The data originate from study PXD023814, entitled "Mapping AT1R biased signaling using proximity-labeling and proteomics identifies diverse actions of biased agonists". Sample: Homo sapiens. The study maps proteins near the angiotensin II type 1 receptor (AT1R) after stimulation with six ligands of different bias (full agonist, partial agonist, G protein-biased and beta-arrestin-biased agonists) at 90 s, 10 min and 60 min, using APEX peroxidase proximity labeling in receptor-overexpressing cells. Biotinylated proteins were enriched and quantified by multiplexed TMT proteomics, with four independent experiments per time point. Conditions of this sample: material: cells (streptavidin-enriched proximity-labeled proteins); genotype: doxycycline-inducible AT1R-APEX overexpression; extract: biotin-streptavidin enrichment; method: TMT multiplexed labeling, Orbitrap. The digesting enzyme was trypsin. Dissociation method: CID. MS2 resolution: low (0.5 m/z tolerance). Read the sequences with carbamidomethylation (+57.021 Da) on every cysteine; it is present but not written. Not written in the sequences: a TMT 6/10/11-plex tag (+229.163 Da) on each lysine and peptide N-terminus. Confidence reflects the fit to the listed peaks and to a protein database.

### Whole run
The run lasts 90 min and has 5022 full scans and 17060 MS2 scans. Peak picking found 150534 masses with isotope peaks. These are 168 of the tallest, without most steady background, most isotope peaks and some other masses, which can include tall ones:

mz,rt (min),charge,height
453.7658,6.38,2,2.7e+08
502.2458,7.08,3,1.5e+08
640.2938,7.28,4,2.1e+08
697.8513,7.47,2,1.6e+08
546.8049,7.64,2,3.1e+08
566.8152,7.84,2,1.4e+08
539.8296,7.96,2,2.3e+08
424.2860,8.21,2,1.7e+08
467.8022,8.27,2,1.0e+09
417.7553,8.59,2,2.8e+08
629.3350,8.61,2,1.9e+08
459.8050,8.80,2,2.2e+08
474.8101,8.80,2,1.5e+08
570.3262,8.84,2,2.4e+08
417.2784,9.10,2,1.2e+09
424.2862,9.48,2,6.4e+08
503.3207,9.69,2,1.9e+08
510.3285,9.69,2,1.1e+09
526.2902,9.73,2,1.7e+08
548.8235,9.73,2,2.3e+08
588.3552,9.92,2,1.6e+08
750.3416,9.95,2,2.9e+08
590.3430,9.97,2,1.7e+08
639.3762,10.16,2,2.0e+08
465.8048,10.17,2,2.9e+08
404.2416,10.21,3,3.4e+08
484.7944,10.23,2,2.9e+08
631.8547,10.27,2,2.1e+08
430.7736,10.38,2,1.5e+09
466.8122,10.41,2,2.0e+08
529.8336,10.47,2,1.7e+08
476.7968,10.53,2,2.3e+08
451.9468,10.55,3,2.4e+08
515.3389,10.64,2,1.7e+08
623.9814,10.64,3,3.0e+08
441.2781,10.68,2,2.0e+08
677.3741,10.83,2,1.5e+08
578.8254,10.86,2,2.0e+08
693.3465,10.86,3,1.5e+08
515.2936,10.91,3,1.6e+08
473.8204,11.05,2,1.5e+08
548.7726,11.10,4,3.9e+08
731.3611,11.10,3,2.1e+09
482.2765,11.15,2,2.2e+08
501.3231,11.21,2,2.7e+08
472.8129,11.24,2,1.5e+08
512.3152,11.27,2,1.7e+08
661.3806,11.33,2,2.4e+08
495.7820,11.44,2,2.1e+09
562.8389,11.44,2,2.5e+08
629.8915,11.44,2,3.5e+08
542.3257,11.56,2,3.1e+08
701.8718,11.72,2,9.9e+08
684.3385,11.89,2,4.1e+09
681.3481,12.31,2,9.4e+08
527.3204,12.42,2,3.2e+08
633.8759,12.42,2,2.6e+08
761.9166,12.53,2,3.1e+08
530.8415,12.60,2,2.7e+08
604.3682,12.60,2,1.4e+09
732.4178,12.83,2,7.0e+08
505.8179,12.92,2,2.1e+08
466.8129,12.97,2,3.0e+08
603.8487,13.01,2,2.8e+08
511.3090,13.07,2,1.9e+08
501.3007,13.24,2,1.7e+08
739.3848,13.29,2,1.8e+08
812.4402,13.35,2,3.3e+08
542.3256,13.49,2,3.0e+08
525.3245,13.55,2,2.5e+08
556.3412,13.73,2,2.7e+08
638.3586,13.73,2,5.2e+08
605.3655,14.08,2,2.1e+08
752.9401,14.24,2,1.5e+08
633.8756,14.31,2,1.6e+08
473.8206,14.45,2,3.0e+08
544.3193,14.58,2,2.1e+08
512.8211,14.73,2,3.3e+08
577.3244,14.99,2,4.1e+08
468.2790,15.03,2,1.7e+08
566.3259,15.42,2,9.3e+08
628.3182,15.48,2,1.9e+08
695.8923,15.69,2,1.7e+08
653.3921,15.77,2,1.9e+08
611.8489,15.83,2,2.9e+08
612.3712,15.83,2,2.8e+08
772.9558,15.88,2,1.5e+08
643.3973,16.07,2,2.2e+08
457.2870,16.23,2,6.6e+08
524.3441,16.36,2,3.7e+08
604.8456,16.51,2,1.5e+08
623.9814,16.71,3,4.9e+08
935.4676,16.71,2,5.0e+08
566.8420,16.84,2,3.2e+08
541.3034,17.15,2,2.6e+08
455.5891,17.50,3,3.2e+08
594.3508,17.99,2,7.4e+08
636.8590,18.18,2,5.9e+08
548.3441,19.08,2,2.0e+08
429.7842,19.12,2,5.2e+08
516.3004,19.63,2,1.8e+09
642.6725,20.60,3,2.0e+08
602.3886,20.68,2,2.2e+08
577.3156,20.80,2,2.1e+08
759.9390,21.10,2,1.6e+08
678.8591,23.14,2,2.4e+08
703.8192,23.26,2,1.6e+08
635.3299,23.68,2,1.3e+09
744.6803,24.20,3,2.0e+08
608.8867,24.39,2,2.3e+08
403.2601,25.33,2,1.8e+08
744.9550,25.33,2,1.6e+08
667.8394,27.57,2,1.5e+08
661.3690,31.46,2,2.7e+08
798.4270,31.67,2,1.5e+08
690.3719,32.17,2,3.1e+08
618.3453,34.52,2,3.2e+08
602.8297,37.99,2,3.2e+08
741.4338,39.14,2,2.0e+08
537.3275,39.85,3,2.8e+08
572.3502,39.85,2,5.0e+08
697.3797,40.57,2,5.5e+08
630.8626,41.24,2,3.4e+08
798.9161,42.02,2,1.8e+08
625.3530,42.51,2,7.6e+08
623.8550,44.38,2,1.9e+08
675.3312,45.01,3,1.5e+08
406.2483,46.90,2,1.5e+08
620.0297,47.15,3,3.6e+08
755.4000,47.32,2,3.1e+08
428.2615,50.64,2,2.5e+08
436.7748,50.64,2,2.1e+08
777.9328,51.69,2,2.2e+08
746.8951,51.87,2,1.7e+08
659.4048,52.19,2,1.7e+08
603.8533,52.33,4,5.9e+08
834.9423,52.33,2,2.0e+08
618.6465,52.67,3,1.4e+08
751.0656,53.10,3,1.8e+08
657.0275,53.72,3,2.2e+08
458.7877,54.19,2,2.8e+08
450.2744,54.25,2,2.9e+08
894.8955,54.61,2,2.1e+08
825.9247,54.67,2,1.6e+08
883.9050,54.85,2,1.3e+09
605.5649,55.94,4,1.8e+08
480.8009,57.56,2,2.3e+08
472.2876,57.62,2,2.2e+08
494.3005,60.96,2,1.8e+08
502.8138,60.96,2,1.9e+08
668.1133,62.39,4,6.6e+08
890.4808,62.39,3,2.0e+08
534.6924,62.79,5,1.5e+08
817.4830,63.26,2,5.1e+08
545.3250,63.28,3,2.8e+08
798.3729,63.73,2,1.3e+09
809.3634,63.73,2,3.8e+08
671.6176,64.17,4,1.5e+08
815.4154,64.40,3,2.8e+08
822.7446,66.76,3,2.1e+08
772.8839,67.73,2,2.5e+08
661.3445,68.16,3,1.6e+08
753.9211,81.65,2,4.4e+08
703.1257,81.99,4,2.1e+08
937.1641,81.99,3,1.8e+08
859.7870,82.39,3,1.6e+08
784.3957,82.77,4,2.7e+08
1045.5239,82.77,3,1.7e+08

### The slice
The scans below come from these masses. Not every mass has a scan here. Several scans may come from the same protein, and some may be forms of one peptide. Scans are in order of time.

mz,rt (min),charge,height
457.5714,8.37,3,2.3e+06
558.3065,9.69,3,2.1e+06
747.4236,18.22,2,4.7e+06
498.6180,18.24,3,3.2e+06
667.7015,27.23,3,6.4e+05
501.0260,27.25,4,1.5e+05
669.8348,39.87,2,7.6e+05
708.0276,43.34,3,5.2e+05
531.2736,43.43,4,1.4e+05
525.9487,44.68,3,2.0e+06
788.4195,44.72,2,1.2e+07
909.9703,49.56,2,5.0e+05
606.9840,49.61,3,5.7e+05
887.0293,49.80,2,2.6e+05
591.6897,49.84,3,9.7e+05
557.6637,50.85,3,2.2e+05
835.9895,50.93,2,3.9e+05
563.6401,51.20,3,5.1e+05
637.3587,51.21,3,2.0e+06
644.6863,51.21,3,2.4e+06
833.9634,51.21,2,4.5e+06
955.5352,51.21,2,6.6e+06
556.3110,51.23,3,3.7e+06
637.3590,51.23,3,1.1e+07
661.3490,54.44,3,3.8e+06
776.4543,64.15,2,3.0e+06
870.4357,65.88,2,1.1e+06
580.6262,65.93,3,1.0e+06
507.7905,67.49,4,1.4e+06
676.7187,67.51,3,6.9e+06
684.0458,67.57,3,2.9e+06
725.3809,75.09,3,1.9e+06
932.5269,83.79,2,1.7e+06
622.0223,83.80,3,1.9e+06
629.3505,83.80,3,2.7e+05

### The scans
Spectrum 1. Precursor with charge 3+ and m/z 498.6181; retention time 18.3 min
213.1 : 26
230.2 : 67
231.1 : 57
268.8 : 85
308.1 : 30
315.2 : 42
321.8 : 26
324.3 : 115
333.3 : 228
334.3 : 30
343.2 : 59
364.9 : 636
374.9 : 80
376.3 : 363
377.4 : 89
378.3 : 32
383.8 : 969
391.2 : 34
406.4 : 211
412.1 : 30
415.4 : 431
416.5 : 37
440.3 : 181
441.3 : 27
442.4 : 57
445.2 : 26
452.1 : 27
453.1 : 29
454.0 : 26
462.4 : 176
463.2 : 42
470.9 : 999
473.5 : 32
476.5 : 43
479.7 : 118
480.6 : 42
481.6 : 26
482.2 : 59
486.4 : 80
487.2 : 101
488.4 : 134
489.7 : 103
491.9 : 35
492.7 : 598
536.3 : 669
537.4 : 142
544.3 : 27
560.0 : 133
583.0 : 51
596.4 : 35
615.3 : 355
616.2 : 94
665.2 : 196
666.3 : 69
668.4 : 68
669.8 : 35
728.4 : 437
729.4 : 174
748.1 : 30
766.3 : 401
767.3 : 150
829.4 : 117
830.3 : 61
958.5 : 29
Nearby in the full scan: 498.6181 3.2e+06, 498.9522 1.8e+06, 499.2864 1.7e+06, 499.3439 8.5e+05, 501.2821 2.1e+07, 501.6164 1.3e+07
What it could be: {"ASNIITECK": 0.99}
Assigned peaks: y1 at 376.3; y2 at 536.3; y2^2 at 268.8; y3 at 665.2; y3^2 at 333.3; y4 at 766.3; y4^2 at 383.8; y5^2 at 440.3; b4 at 615.3; b4^2 at 308.1; b5 at 728.4; b5^2 at 364.9; b6 at 829.4; b6^2 at 415.4; b7 at 958.5; b7^2 at 479.7; b8^2 at 560.0; b6-18^2 at 406.4; b7-18^2 at 470.9; parent-18^3 at 492.7; y1 M+1 at 377.4; y2 M+1 at 537.4; b4 M+1 at 616.2; y3 M+1 at 666.3; b5 M+1 at 729.4; y4 M+1 at 767.3; b6 M+1 at 830.3

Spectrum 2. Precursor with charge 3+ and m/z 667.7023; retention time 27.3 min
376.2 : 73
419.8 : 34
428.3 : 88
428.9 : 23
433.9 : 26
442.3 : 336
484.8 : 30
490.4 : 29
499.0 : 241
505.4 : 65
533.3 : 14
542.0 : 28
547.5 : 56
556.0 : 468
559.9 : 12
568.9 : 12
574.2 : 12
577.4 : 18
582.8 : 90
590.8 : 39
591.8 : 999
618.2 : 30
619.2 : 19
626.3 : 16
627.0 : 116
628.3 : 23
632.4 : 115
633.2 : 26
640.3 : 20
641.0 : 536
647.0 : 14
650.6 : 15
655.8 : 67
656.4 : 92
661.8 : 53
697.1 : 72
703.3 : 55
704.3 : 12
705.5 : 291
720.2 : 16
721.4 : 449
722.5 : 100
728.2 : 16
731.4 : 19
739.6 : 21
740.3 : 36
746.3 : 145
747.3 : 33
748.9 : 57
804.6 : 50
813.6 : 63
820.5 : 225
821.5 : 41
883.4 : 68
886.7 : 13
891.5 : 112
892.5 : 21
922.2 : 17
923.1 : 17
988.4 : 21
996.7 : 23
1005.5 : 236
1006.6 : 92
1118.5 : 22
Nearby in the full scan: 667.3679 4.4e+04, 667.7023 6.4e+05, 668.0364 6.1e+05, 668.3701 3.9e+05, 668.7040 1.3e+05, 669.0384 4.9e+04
What it could be: {"MALSNHLNAVESEK": 0.99}
Assigned peaks: y1 at 376.2; y2 at 505.4; y4 at 721.4; y5 at 820.5; y6 at 891.5; y7 at 1005.5; y9^2 at 628.3; b4 at 632.4; b5 at 746.3; b6 at 883.4; b6^2 at 442.3; b7^2 at 499.0; b8^2 at 556.0; b9^2 at 591.8; b10^2 at 641.0; b11^2 at 705.5; b12^2 at 748.9; b13^2 at 813.6; y4-18 at 703.3; b9-17^2 or b9-18^2 at 582.8; b4 M+1 at 633.2; y4-18 M+1 at 704.3; y4 M+1 at 722.5; b5 M+1 at 747.3; y5 M+1 at 821.5; y6 M+1 at 892.5; y7 M+1 at 1006.6

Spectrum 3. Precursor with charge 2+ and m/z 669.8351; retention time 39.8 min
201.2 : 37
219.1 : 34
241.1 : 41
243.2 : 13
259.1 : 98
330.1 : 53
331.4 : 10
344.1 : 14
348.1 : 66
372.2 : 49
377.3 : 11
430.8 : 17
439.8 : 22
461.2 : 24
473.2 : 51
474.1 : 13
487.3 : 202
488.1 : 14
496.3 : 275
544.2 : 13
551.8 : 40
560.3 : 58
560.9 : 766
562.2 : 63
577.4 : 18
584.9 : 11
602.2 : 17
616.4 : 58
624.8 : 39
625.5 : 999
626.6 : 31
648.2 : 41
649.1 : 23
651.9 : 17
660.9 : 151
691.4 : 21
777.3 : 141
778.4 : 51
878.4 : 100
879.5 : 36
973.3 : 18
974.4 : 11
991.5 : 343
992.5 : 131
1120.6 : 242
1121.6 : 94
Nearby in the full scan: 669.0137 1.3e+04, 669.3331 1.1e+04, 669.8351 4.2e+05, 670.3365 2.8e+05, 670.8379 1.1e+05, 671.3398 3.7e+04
What it could be: {"FEAAETLEEA": 0.99}
Assigned peaks: y2 at 219.1; y3 at 348.1; y4 at 461.2; y5 at 562.2; b4 at 648.2; b5 at 777.3; b6 at 878.4; b7 at 991.5; b8 at 1120.6; y3-18 at 330.1; y5-18 at 544.2; parent-18^2 at 660.9; b4 M+1 at 649.1; b5 M+1 at 778.4; b6 M+1 at 879.5; b7 M+1 at 992.5; b8 M+1 at 1121.6

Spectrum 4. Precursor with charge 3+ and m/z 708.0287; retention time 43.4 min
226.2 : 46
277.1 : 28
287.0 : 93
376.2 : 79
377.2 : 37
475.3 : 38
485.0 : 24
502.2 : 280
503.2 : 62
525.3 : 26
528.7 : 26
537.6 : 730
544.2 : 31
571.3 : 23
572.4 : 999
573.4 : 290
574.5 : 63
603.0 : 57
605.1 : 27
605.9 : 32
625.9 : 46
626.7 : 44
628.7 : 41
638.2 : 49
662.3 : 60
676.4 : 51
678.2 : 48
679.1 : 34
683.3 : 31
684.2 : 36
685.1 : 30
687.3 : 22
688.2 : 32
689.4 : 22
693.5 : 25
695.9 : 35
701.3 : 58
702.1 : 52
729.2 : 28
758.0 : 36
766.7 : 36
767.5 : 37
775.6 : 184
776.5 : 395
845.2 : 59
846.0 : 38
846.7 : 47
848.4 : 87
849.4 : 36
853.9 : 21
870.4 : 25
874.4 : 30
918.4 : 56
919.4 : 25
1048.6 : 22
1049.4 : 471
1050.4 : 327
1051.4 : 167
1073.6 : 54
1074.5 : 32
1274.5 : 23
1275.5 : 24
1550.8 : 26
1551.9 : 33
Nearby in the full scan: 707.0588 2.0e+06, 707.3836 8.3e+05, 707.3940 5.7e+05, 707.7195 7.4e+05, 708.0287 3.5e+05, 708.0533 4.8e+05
What it could be: {"GACSTPDMPQFEPVK": 0.99}
Assigned peaks: y1 at 376.2; y2 at 475.3; y3 at 572.4; y4 at 701.3; y5 at 848.4; y7 at 1073.6; y7^2 at 537.6; y8^2 at 603.0; b8 at 1049.4; b8^2 at 525.3; b10 at 1274.5; b12 at 1550.8; b12^2 at 775.6; b5-18 at 688.2; b10-18^2 at 628.7; b12-18^2 at 766.7; b1 or y3^2 at 287.0; y3 M+1 at 573.4; y5 M+1 at 849.4; b8 M+1 at 1050.4; y7 M+1 at 1074.5

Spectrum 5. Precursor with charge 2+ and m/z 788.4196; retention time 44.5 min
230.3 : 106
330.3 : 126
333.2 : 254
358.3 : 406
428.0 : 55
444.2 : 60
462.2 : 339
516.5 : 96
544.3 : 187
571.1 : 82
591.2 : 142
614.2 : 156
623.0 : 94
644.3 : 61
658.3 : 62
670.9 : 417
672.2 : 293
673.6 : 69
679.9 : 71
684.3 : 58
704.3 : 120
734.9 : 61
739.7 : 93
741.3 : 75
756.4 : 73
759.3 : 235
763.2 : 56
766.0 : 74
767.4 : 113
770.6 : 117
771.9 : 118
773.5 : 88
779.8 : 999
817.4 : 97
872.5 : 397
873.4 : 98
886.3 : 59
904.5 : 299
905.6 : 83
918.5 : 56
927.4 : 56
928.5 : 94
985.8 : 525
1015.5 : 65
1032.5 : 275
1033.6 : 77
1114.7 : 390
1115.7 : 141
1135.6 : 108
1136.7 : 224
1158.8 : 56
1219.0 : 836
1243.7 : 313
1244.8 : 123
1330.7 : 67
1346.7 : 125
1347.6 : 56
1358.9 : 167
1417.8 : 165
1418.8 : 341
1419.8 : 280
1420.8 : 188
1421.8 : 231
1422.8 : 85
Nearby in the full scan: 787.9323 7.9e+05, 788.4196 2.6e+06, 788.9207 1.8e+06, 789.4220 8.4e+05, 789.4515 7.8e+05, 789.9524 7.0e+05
What it could be: {"QWQSLIEESAR": 0.99}
Assigned peaks: y3 at 333.2; y4 at 462.2; y5 at 591.2; y6 at 704.3; y7 at 817.4; y8 at 904.5; y9 at 1032.5; b1 at 358.3; b2 at 544.3; b3 at 672.2; b4 at 759.3; b5 at 872.5; b7 at 1114.7; b8 at 1243.7; b9 at 1330.7; y4-18 at 444.2; y8-18 at 886.3; y9-17 at 1015.5; b4-18 at 741.3; a1 at 330.3; a3 at 644.3; parent-18^2 at 779.8; b5 M+1 at 873.4; y8 M+1 at 905.6; y9 M+1 at 1033.6; b7 M+1 at 1115.7; b8 M+1 at 1244.8

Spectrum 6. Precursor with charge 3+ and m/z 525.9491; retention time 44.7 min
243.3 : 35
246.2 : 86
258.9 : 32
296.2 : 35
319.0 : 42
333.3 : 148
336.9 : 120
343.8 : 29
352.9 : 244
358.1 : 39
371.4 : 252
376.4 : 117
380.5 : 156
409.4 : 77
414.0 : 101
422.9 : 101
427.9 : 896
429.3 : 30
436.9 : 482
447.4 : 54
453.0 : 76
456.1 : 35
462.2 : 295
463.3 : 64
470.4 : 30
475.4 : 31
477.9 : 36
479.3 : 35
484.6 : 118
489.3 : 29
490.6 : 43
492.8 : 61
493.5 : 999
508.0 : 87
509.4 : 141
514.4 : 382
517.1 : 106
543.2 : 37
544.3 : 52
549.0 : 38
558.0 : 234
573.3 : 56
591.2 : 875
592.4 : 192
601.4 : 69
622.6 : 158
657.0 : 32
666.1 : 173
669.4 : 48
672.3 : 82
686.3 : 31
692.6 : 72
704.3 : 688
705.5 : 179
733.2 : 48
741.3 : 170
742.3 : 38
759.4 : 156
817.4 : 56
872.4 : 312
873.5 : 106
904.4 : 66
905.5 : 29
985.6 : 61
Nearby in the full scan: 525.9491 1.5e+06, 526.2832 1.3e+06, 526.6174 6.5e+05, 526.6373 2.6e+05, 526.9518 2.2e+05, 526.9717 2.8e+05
The same neutral mass as scan 5, at another charge and at about the same time. The peaks in common include scan 5's b4, b5, y3, y4, y5, y6, y7 and y8.
What it could be: {"QWQSLIEESAR": 0.99}
Assigned peaks: y2 at 246.2; y3 at 333.3; y4 at 462.2; y5 at 591.2; y5^2 at 296.2; y6 at 704.3; y6^2 at 352.9; y7 at 817.4; y7^2 at 409.4; y8 at 904.4; y9^2 at 517.1; b1 at 358.1; b2 at 544.3; b3 at 672.3; b4 at 759.4; b5 at 872.4; b5^2 at 436.9; b6 at 985.6; b6^2 at 493.5; b7^2 at 558.0; b8^2 at 622.6; b9^2 at 666.1; y5-18 at 573.3; y6-18 at 686.3; b4-18 at 741.3; b5-18^2 at 427.9; b6-18^2 at 484.6; y4 M+1 at 463.3; y5 M+1 at 592.4; y6 M+1 at 705.5; b5 M+1 at 873.5; y8 M+1 at 905.5

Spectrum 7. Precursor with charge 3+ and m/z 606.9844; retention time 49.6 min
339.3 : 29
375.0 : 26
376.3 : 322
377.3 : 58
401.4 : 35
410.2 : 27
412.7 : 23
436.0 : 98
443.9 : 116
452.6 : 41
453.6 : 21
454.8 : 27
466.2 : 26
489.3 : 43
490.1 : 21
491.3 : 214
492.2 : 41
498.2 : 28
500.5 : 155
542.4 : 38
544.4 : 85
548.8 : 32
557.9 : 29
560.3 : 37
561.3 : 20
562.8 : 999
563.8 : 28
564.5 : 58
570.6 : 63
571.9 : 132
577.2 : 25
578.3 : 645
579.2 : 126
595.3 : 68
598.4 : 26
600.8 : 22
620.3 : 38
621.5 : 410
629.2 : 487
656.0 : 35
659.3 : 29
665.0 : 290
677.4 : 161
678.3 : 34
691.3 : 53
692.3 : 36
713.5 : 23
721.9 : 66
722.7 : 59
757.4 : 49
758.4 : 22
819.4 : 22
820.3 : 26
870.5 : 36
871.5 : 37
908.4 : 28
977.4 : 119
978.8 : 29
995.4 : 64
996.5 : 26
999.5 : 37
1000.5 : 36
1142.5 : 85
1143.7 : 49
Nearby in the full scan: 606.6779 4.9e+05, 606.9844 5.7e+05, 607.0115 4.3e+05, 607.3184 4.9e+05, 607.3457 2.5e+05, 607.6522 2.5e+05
What it could be: {"FIEECSFVSDK": 0.99}
Assigned peaks: y1 at 376.3; y2 at 491.3; y3 at 578.3; y4 at 677.4; y5^2 at 412.7; y10^2 at 721.9; b5 at 908.4; b6 at 995.4; b6^2 at 498.2; b7 at 1142.5; b7^2 at 571.9; b8^2 at 621.5; b9^2 at 665.0; y3-18 at 560.3; b6-18 at 977.4; b7-18^2 at 562.8; y2 M+1 at 492.2; y3 M+1 at 579.2; y4 M+1 at 678.3; b6 M+1 at 996.5; b7 M+1 at 1143.7

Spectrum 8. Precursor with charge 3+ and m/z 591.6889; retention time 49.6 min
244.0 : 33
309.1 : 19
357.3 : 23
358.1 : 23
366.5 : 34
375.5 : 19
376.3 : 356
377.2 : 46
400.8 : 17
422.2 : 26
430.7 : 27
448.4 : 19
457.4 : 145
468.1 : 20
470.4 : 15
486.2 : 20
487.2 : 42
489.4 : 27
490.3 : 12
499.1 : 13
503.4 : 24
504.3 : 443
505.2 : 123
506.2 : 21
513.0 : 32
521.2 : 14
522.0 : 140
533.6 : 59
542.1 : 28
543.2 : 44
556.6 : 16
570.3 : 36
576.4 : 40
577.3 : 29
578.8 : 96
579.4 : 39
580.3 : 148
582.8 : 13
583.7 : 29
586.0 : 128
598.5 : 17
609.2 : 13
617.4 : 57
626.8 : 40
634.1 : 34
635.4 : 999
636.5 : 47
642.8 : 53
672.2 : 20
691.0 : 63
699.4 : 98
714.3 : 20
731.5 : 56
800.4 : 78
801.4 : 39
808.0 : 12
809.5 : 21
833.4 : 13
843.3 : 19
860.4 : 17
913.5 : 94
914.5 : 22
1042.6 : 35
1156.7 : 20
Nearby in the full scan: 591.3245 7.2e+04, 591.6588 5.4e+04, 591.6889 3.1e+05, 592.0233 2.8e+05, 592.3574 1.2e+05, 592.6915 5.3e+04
What it could be: {"VLTEQIENLQK": 0.99}
Assigned peaks: y1 at 376.3; y2 at 504.3; y3 at 617.4; y4 at 731.5; y5 at 860.4; y5^2 at 430.7; b5 at 800.4; b6 at 913.5; b6^2 at 457.4; b7 at 1042.6; b7^2 at 522.0; b8^2 at 578.8; b9^2 at 635.4; b10^2 at 699.4; parent-18^3 at 586.0; y1 M+1 at 377.2; y2 M+1 at 505.2; b5 M+1 at 801.4; b6 M+1 at 914.5

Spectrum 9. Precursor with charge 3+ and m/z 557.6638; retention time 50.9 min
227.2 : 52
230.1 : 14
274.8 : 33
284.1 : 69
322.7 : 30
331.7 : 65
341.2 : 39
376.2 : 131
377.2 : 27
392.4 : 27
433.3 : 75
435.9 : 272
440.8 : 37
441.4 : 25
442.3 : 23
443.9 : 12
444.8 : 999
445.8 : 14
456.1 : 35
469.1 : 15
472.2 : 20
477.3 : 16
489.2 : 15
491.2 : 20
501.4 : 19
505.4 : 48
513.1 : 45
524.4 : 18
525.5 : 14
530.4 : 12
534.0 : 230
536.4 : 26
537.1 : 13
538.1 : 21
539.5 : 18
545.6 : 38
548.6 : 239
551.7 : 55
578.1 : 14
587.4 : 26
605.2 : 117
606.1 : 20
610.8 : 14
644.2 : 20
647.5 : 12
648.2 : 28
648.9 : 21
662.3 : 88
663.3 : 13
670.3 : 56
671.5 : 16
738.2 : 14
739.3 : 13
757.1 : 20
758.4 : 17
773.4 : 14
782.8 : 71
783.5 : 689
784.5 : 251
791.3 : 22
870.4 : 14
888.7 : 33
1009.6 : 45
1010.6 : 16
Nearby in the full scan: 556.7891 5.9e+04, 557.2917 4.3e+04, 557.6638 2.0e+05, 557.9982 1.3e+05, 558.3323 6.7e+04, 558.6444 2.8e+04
What it could be: {"VIIDIPEGGN[Deamidated]GK": 0.98}
Assigned peaks: y1 at 376.2; y2 at 433.3; y3^2 at 274.8; y4 at 605.2; y5 at 662.3; y5^2 at 331.7; y6 at 791.3; y7^2 at 444.8; b4 at 670.3; b5 at 783.5; b6^2 at 440.8; b7 at 1009.6; b7^2 at 505.4; b8^2 at 534.0; b11^2 at 648.2; y7-18^2 at 435.9; y1 M+1 at 377.2; y4 M+1 at 606.1; y5 M+1 at 663.3; b4 M+1 at 671.5; b5 M+1 at 784.5; b7 M+1 at 1010.6

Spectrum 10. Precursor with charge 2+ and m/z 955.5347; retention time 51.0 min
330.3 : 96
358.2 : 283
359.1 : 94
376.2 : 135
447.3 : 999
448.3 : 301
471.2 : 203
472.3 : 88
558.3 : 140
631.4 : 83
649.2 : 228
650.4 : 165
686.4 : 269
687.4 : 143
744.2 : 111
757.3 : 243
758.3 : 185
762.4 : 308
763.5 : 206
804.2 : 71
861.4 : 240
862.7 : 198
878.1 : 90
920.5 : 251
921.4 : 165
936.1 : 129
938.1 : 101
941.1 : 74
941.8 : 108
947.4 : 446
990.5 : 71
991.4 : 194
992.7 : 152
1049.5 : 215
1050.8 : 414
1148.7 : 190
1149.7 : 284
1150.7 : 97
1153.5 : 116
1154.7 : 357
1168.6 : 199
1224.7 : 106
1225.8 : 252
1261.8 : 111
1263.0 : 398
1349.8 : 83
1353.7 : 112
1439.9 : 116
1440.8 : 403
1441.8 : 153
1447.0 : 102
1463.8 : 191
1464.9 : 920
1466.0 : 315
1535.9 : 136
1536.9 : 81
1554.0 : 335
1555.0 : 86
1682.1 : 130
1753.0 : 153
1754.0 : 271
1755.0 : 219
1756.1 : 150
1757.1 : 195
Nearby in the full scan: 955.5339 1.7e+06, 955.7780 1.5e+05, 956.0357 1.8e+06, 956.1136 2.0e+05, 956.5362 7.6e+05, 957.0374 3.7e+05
What it could be: {"QISQAYEVLSDAK": 0.99}
Assigned peaks: y1 at 376.2; y2 at 447.3; y4 at 649.2; y5 at 762.4; y6 at 861.4; y7 at 990.5; y8 at 1153.5; y9 at 1224.7; b2 at 471.2; b3 at 558.3; b4 at 686.4; b5 at 757.3; b6 at 920.5; b7 at 1049.5; b8 at 1148.7; b9 at 1261.8; b11 at 1463.8; a1 at 330.3; b1 or y1-18 at 358.2; parent-17^2 at 947.4; y2 M+1 at 448.3; b2 M+1 at 472.3; b4 M+1 at 687.4; b6 M+1 at 921.4

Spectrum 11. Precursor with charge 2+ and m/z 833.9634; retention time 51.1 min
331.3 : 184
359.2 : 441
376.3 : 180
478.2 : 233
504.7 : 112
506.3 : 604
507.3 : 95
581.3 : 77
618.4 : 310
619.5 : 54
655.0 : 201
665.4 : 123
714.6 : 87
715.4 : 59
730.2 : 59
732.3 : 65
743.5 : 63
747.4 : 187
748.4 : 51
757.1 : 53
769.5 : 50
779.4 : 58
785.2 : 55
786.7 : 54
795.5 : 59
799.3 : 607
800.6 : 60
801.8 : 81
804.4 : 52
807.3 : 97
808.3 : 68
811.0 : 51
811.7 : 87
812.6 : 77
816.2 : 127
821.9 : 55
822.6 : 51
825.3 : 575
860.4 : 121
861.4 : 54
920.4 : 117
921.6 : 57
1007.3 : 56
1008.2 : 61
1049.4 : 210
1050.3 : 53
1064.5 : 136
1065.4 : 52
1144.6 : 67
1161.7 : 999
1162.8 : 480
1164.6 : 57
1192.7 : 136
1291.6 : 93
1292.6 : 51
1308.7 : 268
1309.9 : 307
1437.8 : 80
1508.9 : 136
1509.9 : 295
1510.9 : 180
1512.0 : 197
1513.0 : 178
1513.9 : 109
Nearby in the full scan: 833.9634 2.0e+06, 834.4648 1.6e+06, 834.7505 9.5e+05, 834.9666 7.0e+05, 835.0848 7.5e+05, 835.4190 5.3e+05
What it could be: {"EFPGFLENQK": 0.99}
Assigned peaks: y1 at 376.3; y3 at 618.4; y4 at 747.4; y5 at 860.4; y7 at 1064.5; y8 at 1161.7; y8^2 at 581.3; y9 at 1308.7; y9^2 at 655.0; b1 at 359.2; b2 at 506.3; b5 at 807.3; b6 at 920.4; b9 at 1291.6; y8-17 at 1144.6; a1 at 331.3; a2 at 478.2; a5 at 779.4; parent-18^2 at 825.3; b2 M+1 at 507.3; y3 M+1 at 619.5; y4 M+1 at 748.4; y5 M+1 at 861.4; b6 M+1 at 921.6; y7 M+1 at 1065.4; y8 M+1 at 1162.8; b9 M+1 at 1292.6

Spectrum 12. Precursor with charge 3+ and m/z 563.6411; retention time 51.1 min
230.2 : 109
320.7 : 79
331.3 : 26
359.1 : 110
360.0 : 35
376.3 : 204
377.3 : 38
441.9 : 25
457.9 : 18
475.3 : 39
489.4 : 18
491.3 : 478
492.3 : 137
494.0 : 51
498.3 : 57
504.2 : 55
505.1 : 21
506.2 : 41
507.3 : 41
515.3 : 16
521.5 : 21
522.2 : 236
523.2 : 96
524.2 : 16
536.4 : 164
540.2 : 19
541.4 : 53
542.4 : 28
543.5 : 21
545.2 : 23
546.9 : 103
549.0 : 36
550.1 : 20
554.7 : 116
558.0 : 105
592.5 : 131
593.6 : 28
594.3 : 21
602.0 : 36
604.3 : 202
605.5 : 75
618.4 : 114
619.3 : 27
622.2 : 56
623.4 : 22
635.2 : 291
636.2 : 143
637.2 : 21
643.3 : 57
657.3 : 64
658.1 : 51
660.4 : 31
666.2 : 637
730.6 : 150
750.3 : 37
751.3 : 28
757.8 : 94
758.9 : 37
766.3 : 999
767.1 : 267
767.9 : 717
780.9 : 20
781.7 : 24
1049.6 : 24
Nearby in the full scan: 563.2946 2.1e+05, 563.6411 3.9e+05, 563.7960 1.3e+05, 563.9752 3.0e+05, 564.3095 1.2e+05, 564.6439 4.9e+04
Against scan 11, this peptide measures about 21.99 Da heavier. Shared peaks include that scan's b1, b2, y1 and y3. Shifted by that mass, divided by the ion's charge: scan 11's y8^2 to 592.5, y9^2 to 666.2.
What it could be: {"EFPGFLENQK, carrying a sodium ion in place of a proton (+21.982 Da) at an undetermined site": 0.90}
Assigned peaks: y1 at 376.3; y2 at 504.2; y3 at 618.4; y5^2 at 441.9; y8^2 at 592.5; y9^2 at 666.2; b1 at 359.1; b2 at 506.2; b4 at 660.4; b7^2 at 536.4; a1 at 331.3; parent-18^3 at 558.0; b1 M+1 at 360.0; y1 M+1 at 377.3; y2 M+1 at 505.1; y3 M+1 at 619.3

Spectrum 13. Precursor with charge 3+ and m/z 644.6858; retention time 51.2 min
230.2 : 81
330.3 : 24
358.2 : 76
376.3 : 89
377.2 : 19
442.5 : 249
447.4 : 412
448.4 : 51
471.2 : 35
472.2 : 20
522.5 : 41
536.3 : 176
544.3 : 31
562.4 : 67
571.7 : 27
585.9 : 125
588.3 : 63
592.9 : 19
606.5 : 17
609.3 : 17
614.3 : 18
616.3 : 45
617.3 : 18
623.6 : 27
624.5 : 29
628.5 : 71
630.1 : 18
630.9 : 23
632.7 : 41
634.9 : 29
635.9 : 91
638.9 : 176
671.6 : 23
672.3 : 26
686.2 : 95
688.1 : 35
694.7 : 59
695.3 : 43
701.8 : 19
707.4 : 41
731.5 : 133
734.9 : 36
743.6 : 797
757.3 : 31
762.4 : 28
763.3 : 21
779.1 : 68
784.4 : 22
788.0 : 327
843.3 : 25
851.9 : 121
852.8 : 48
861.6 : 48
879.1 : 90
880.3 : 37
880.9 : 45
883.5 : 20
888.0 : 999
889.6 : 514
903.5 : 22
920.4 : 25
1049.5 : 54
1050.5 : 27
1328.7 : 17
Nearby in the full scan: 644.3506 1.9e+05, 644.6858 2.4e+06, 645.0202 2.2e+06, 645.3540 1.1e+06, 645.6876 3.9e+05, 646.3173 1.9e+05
What it could be: unidentified

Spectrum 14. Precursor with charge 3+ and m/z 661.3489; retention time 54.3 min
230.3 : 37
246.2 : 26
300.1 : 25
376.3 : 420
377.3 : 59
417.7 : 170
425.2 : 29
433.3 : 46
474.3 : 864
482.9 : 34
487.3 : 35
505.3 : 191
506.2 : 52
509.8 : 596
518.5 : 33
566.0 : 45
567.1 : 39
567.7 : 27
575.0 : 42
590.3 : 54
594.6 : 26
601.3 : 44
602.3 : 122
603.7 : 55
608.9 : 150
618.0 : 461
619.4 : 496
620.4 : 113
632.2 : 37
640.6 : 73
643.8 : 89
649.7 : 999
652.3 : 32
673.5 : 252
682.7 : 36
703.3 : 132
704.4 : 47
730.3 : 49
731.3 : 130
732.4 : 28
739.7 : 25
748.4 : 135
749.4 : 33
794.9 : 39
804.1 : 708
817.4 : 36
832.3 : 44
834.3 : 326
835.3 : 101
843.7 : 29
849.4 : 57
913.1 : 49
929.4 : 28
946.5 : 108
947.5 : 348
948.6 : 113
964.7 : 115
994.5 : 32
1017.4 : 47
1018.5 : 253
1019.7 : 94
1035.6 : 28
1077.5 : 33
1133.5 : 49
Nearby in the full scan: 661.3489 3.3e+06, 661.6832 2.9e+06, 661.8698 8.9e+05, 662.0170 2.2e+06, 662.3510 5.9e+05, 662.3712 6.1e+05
What it could be: {"CSILMLADTENEK": 0.99}
Assigned peaks: y1 at 376.3; y2 at 505.3; y3 at 619.4; y4 at 748.4; y5 at 849.4; y5^2 at 425.2; y6^2 at 482.9; y7 at 1035.6; y8^2 at 575.0; b3 at 590.3; b4 at 703.3; b5 at 834.3; b5^2 at 417.7; b6 at 947.5; b6^2 at 474.3; b7 at 1018.5; b7^2 at 509.8; b8 at 1133.5; b9^2 at 618.0; b12^2 at 804.1; y2-18 at 487.3; y3-18 at 601.3; y3-17 at 602.3; y6-18 at 946.5; y7-18 at 1017.4; b9-18^2 at 608.9; b10-18^2 at 673.5; y1 M+1 at 377.3; y2 M+1 at 506.2; y3 M+1 at 620.4; b4 M+1 at 704.4; y4 M+1 at 749.4; b5 M+1 at 835.3; b6 M+1 at 948.6; b7 M+1 at 1019.7

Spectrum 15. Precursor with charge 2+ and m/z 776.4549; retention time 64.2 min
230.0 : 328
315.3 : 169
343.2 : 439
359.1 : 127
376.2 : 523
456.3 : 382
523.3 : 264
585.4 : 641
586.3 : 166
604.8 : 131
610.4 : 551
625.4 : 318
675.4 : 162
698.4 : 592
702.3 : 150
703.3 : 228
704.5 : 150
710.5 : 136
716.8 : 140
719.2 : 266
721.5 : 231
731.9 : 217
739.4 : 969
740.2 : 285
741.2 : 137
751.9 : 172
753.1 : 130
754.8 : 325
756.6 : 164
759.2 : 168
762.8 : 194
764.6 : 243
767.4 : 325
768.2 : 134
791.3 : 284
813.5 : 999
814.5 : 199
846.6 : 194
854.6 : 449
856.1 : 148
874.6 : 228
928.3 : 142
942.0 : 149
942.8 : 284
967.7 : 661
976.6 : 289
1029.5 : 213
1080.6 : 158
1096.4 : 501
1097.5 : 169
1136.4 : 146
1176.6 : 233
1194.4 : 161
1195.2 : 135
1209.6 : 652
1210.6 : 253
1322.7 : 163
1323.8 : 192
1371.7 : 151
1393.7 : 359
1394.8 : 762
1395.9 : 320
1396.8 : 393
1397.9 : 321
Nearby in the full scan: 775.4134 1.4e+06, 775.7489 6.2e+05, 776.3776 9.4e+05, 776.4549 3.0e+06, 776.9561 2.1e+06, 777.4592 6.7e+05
What it could be: {"LIELDESFK": 0.99}
Assigned peaks: y1 at 376.2; y2 at 523.3; y3 at 610.4; y4 at 739.4; y5 at 854.6; y6 at 967.7; y7 at 1096.4; y8 at 1209.6; b1 at 343.2; b2 at 456.3; b3 at 585.4; b4 at 698.4; b5 at 813.5; b7 at 1029.5; b8 at 1176.6; a1 at 315.3; parent-18^2 at 767.4; b3 M+1 at 586.3; y4 M+1 at 740.2; b5 M+1 at 814.5; y7 M+1 at 1097.5; y8 M+1 at 1210.6

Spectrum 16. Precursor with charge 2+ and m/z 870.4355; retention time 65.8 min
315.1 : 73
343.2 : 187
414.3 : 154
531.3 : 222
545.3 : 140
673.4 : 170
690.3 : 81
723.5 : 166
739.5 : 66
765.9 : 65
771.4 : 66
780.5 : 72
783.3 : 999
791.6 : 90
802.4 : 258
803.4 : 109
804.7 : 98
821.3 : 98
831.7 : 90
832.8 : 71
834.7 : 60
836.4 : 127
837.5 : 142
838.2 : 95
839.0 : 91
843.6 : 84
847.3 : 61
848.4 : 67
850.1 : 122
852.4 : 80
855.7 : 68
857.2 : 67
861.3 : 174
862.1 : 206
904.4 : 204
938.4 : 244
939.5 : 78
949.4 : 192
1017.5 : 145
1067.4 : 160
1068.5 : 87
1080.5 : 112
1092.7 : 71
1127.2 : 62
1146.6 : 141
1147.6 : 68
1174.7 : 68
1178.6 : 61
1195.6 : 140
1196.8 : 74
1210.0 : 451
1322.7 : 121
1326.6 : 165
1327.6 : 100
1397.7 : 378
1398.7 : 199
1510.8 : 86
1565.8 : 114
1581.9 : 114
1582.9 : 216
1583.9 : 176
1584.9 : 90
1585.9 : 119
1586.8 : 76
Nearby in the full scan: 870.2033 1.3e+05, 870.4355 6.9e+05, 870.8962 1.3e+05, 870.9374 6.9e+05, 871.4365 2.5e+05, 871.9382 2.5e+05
What it could be: {"LAMQEFMEINER": 0.99}
Assigned peaks: y4 at 531.3; y7 at 938.4; y8 at 1067.4; y9 at 1195.6; y10 at 1326.6; y11 at 1397.7; b1 at 343.2; b2 at 414.3; b3 at 545.3; b4 at 673.4; b5 at 802.4; b6 at 949.4; b7 at 1080.5; b9 at 1322.7; b11 at 1565.8; y9-17 at 1178.6; y11-18^2 at 690.3; a1 at 315.1; parent-18^2 at 861.3; b5 M+1 at 803.4; y7 M+1 at 939.5; y8 M+1 at 1068.5; y9 M+1 at 1196.8; y10 M+1 at 1327.6; y11 M+1 at 1398.7

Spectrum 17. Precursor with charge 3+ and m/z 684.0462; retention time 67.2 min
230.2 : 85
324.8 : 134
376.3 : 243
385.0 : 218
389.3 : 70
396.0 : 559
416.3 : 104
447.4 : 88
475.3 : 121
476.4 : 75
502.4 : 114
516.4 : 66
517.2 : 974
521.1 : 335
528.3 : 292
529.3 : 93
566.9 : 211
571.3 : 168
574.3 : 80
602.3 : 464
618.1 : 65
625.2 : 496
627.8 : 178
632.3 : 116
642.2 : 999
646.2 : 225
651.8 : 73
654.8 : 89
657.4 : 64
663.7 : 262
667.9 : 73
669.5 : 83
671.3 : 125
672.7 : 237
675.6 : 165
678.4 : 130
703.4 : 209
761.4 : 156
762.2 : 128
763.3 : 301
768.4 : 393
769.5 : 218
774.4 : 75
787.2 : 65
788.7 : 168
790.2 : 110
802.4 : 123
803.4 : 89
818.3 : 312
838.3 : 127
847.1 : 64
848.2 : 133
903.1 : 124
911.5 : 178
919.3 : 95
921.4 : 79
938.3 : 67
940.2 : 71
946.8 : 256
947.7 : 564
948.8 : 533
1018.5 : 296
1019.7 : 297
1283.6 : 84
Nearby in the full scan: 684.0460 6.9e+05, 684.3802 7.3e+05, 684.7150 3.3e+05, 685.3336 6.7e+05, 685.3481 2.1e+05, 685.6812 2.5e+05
What it could be: {"WIGSETDLEPPVVK plus a sodium ion in place of a proton (+21.982 Da), site not determined": 0.90}
Assigned peaks: y1 at 376.3; y2 at 475.3; y4 at 671.3; y5 at 768.4; y5^2 at 385.0; y6 at 919.3; y7^2 at 517.2; y9^2 at 625.2; y12^2 at 761.4; y13^2 at 818.3; b1 at 416.3; b5 at 802.4; b7 at 1018.5; b9^2 at 642.2; b12^2 at 788.7; b13^2 at 838.3; a5 at 774.4; parent-18^3 at 678.4; y5 M+1 at 769.5

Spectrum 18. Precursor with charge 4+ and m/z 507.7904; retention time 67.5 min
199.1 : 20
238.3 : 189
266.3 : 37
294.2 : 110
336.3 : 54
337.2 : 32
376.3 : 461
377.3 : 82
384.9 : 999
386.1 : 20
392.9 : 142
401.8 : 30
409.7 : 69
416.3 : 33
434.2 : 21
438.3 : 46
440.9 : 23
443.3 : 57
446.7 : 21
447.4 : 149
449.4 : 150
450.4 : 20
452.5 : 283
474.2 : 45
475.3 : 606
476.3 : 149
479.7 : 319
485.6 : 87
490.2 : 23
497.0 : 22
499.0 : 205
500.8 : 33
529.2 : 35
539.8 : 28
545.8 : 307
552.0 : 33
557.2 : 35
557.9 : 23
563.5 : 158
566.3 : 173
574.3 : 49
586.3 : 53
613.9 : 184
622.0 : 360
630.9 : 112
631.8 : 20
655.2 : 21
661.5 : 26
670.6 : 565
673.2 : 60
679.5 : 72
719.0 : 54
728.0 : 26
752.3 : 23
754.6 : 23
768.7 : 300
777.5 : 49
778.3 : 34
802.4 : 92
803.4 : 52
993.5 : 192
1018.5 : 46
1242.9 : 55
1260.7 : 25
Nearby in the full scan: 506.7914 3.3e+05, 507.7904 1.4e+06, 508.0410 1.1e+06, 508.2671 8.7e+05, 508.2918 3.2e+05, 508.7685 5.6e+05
Against scan 17, this peptide measures about 21.98 Da lighter. The peaks in common include scan 17's b1, b5, b7, y1, y2, y5 and y5^2. Moved by the same mass, divided by the ion's charge: scan 17's b9^2 to 630.9, b12^2 to 777.5, y9^2 to 613.9.
What it could be: {"WIGSETDLEPPVVK": 0.99}
Assigned peaks: y1 at 376.3; y2 at 475.3; y2^2 at 238.3; y3 at 574.3; y4^2 at 336.3; y5 at 768.7; y5^2 at 384.9; y6^2 at 449.4; y8^2 at 563.5; y9^2 at 613.9; b1 at 416.3; b2 at 529.2; b3 at 586.3; b4 at 673.2; b5 at 802.4; b6^2 at 452.5; b7 at 1018.5; b8^2 at 566.3; b9 at 1260.7; b9^2 at 630.9; b10^2 at 679.5; b11^2 at 728.0; b12^2 at 777.5; y7-17 at 993.5; b7-18^2 at 500.8; b9-18^2 at 622.0; b10-18^2 at 670.6; b11-18^2 at 719.0; y1 M+1 at 377.3; y2 M+1 at 476.3; b5 M+1 at 803.4

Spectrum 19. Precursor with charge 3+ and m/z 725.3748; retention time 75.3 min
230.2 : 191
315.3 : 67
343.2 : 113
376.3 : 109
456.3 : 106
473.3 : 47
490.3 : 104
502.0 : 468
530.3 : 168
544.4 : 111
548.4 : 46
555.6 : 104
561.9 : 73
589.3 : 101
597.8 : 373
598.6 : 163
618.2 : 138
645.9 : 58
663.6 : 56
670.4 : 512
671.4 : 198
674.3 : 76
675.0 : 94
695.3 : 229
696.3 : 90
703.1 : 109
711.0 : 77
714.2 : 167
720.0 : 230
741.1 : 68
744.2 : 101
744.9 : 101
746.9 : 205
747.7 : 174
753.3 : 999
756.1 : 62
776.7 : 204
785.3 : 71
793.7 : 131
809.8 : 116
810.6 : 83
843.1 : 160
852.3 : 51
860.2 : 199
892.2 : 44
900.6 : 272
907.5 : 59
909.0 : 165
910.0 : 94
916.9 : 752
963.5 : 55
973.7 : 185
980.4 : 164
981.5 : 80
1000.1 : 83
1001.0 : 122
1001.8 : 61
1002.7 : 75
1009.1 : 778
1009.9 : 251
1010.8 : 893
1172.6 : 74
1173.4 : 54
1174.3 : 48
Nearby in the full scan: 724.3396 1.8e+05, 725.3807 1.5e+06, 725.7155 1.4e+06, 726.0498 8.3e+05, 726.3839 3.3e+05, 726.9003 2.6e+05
What it could be: no peptide assigned

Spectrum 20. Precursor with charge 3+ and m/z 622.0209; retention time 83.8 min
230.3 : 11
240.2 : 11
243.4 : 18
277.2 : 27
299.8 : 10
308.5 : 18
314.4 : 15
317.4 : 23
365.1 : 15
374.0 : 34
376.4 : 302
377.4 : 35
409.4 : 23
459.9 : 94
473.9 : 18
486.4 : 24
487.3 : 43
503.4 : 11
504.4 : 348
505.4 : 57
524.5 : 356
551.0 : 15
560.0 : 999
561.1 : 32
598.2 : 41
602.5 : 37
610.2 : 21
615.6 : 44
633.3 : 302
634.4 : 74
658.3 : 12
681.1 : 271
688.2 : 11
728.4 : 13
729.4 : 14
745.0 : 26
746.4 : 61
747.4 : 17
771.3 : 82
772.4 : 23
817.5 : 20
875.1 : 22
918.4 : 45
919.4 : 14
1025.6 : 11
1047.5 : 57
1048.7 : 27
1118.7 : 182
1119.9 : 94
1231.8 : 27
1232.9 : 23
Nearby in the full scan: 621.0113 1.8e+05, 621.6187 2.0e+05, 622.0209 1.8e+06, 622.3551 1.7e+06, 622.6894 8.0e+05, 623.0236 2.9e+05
What it could be: {"ALDELFEAIEQK": 0.99}
Assigned peaks: y1 at 376.4; y2 at 504.4; y3 at 633.3; y3^2 at 317.4; y4 at 746.4; y4^2 at 374.0; y5 at 817.5; y5^2 at 409.4; b5 at 771.3; b6 at 918.4; b6^2 at 459.9; b7 at 1047.5; b7^2 at 524.5; b8 at 1118.7; b8^2 at 560.0; b9 at 1231.8; b10^2 at 681.1; b11^2 at 745.0; y2-18 at 486.4; y2-17 at 487.3; y1 M+1 at 377.4; y2 M+1 at 505.4; y3 M+1 at 634.4; y4 M+1 at 747.4; b5 M+1 at 772.4; b6 M+1 at 919.4; b7 M+1 at 1048.7; b8 M+1 at 1119.9; b9 M+1 at 1232.9

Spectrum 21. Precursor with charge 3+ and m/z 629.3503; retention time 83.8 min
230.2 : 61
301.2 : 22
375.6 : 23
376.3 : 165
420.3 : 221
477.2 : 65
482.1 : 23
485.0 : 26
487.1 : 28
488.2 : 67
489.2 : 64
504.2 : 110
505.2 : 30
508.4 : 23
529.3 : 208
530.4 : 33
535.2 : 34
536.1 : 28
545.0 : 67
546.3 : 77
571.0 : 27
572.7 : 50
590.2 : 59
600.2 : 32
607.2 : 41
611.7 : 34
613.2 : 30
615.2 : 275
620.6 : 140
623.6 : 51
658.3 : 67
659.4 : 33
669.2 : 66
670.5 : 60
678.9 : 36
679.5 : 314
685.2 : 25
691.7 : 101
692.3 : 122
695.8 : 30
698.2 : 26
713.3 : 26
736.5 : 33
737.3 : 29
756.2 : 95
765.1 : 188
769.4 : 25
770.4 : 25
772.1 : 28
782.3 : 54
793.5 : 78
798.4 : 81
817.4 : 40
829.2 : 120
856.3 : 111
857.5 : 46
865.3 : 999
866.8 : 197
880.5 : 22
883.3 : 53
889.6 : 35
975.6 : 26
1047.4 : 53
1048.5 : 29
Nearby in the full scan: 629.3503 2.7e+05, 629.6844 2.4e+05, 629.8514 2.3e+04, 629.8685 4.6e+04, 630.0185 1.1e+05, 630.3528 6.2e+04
Compared with scan 20, the neutral mass is about 21.99 Da heavier. The peaks in common include that scan's y1, y2 and y5. Moved by the same mass, divided by the ion's charge: scan 20's b10^2 to 692.3, b11^2 to 756.2.
What it could be: {"ALDELFEAIEQK with a sodium ion in place of a proton (+21.982 Da); the site is not settled": 0.90}
Assigned peaks: y1 at 376.3; y2 at 504.2; y5 at 817.4; y6^2 at 485.0; y8^2 at 615.2; y9^2 at 679.5; y11^2 at 793.5; b1 at 301.2; b3 at 529.3; b4 at 658.3; b10^2 at 692.3; b11^2 at 756.2; y2 M+1 at 505.2; b3 M+1 at 530.4; b4 M+1 at 659.4

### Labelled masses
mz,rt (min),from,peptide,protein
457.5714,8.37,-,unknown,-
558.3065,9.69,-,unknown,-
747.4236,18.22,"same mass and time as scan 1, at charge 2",ASNIITECK,CDC42BPA
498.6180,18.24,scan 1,ASNIITECK,CDC42BPA
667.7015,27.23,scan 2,MALSNHLNAVESEK,KLC1
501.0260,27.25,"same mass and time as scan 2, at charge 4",MALSNHLNAVESEK,KLC1
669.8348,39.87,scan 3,FEAAETLEEA,KLC1
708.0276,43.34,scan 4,GACSTPDMPQFEPVK,EPB41L1
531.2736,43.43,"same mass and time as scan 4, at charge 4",GACSTPDMPQFEPVK,EPB41L1
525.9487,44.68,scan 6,QWQSLIEESAR,PAK4
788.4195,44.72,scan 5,QWQSLIEESAR,PAK4
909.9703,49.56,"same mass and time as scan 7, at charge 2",FIEECSFVSDK,DENND4A (or a close relative)
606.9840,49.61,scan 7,FIEECSFVSDK,DENND4A (or a close relative)
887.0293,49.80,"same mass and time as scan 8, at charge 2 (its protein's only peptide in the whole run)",VLTEQIENLQK,MYO9A (rests on one peptide)
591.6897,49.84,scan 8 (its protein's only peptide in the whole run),VLTEQIENLQK,MYO9A (rests on one peptide)
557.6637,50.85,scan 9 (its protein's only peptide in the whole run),VIIDIPEGGN[Deamidated]GK,SH3D19 (rests on one peptide)
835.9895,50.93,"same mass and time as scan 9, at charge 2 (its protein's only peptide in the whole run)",VIIDIPEGGN[Deamidated]GK,SH3D19 (rests on one peptide)
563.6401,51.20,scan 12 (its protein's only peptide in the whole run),"EFPGFLENQK, carrying a sodium ion in place of a proton (+21.982 Da) at an undetermined site",S100A10 (rests on one peptide)
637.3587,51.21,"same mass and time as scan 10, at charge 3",QISQAYEVLSDAK,DNAJA1
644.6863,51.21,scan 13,unknown,-
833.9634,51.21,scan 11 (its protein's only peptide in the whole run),EFPGFLENQK,S100A10 (rests on one peptide)
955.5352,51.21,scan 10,QISQAYEVLSDAK,DNAJA1
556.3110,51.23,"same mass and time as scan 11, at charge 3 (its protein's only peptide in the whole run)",EFPGFLENQK,S100A10 (rests on one peptide)
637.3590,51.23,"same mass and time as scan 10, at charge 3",QISQAYEVLSDAK,DNAJA1
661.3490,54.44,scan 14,CSILMLADTENEK,CDC42BPA
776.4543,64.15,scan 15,LIELDESFK,DENND4A
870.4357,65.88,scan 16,LAMQEFMEINER,CDC42BPA
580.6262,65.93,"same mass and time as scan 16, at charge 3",LAMQEFMEINER,CDC42BPA
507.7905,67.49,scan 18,WIGSETDLEPPVVK,PPP1R12A
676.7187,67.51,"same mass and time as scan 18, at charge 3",WIGSETDLEPPVVK,PPP1R12A
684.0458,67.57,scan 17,"WIGSETDLEPPVVK and a sodium ion in place of a proton (+21.982 Da), position not fixed by the fragments",PPP1R12A
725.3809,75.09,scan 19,unknown,-
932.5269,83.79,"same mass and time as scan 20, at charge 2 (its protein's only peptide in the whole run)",ALDELFEAIEQK,INF2 (rests on one peptide)
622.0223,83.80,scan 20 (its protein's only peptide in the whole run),ALDELFEAIEQK,INF2 (rests on one peptide)
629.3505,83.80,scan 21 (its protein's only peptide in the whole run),ALDELFEAIEQK with a sodium ion in place of a proton (+21.982 Da) (unlocalised),INF2 (rests on one peptide)

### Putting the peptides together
- Scans 1, 14 and 16: 3 peptides of Serine/threonine-protein kinase MRCK alpha (CDC42BPA, Q5VT25). These scans cover residues 574-585, 905-913 and 1177-1189 of its 1732 residues.
- Scans 2 and 3: 2 peptides of Kinesin light chain 1 (KLC1, Q07866). These scans cover residues 90-103 and 480-489 of its 573 residues.
- Scans 7 and 15: 2 peptides of C-myc promoter-binding protein (DENND4A, Q7Z401). These scans cover residues 628-638 and 662-670 of its 1863 residues. 1 of the peptides could also come from a close relative.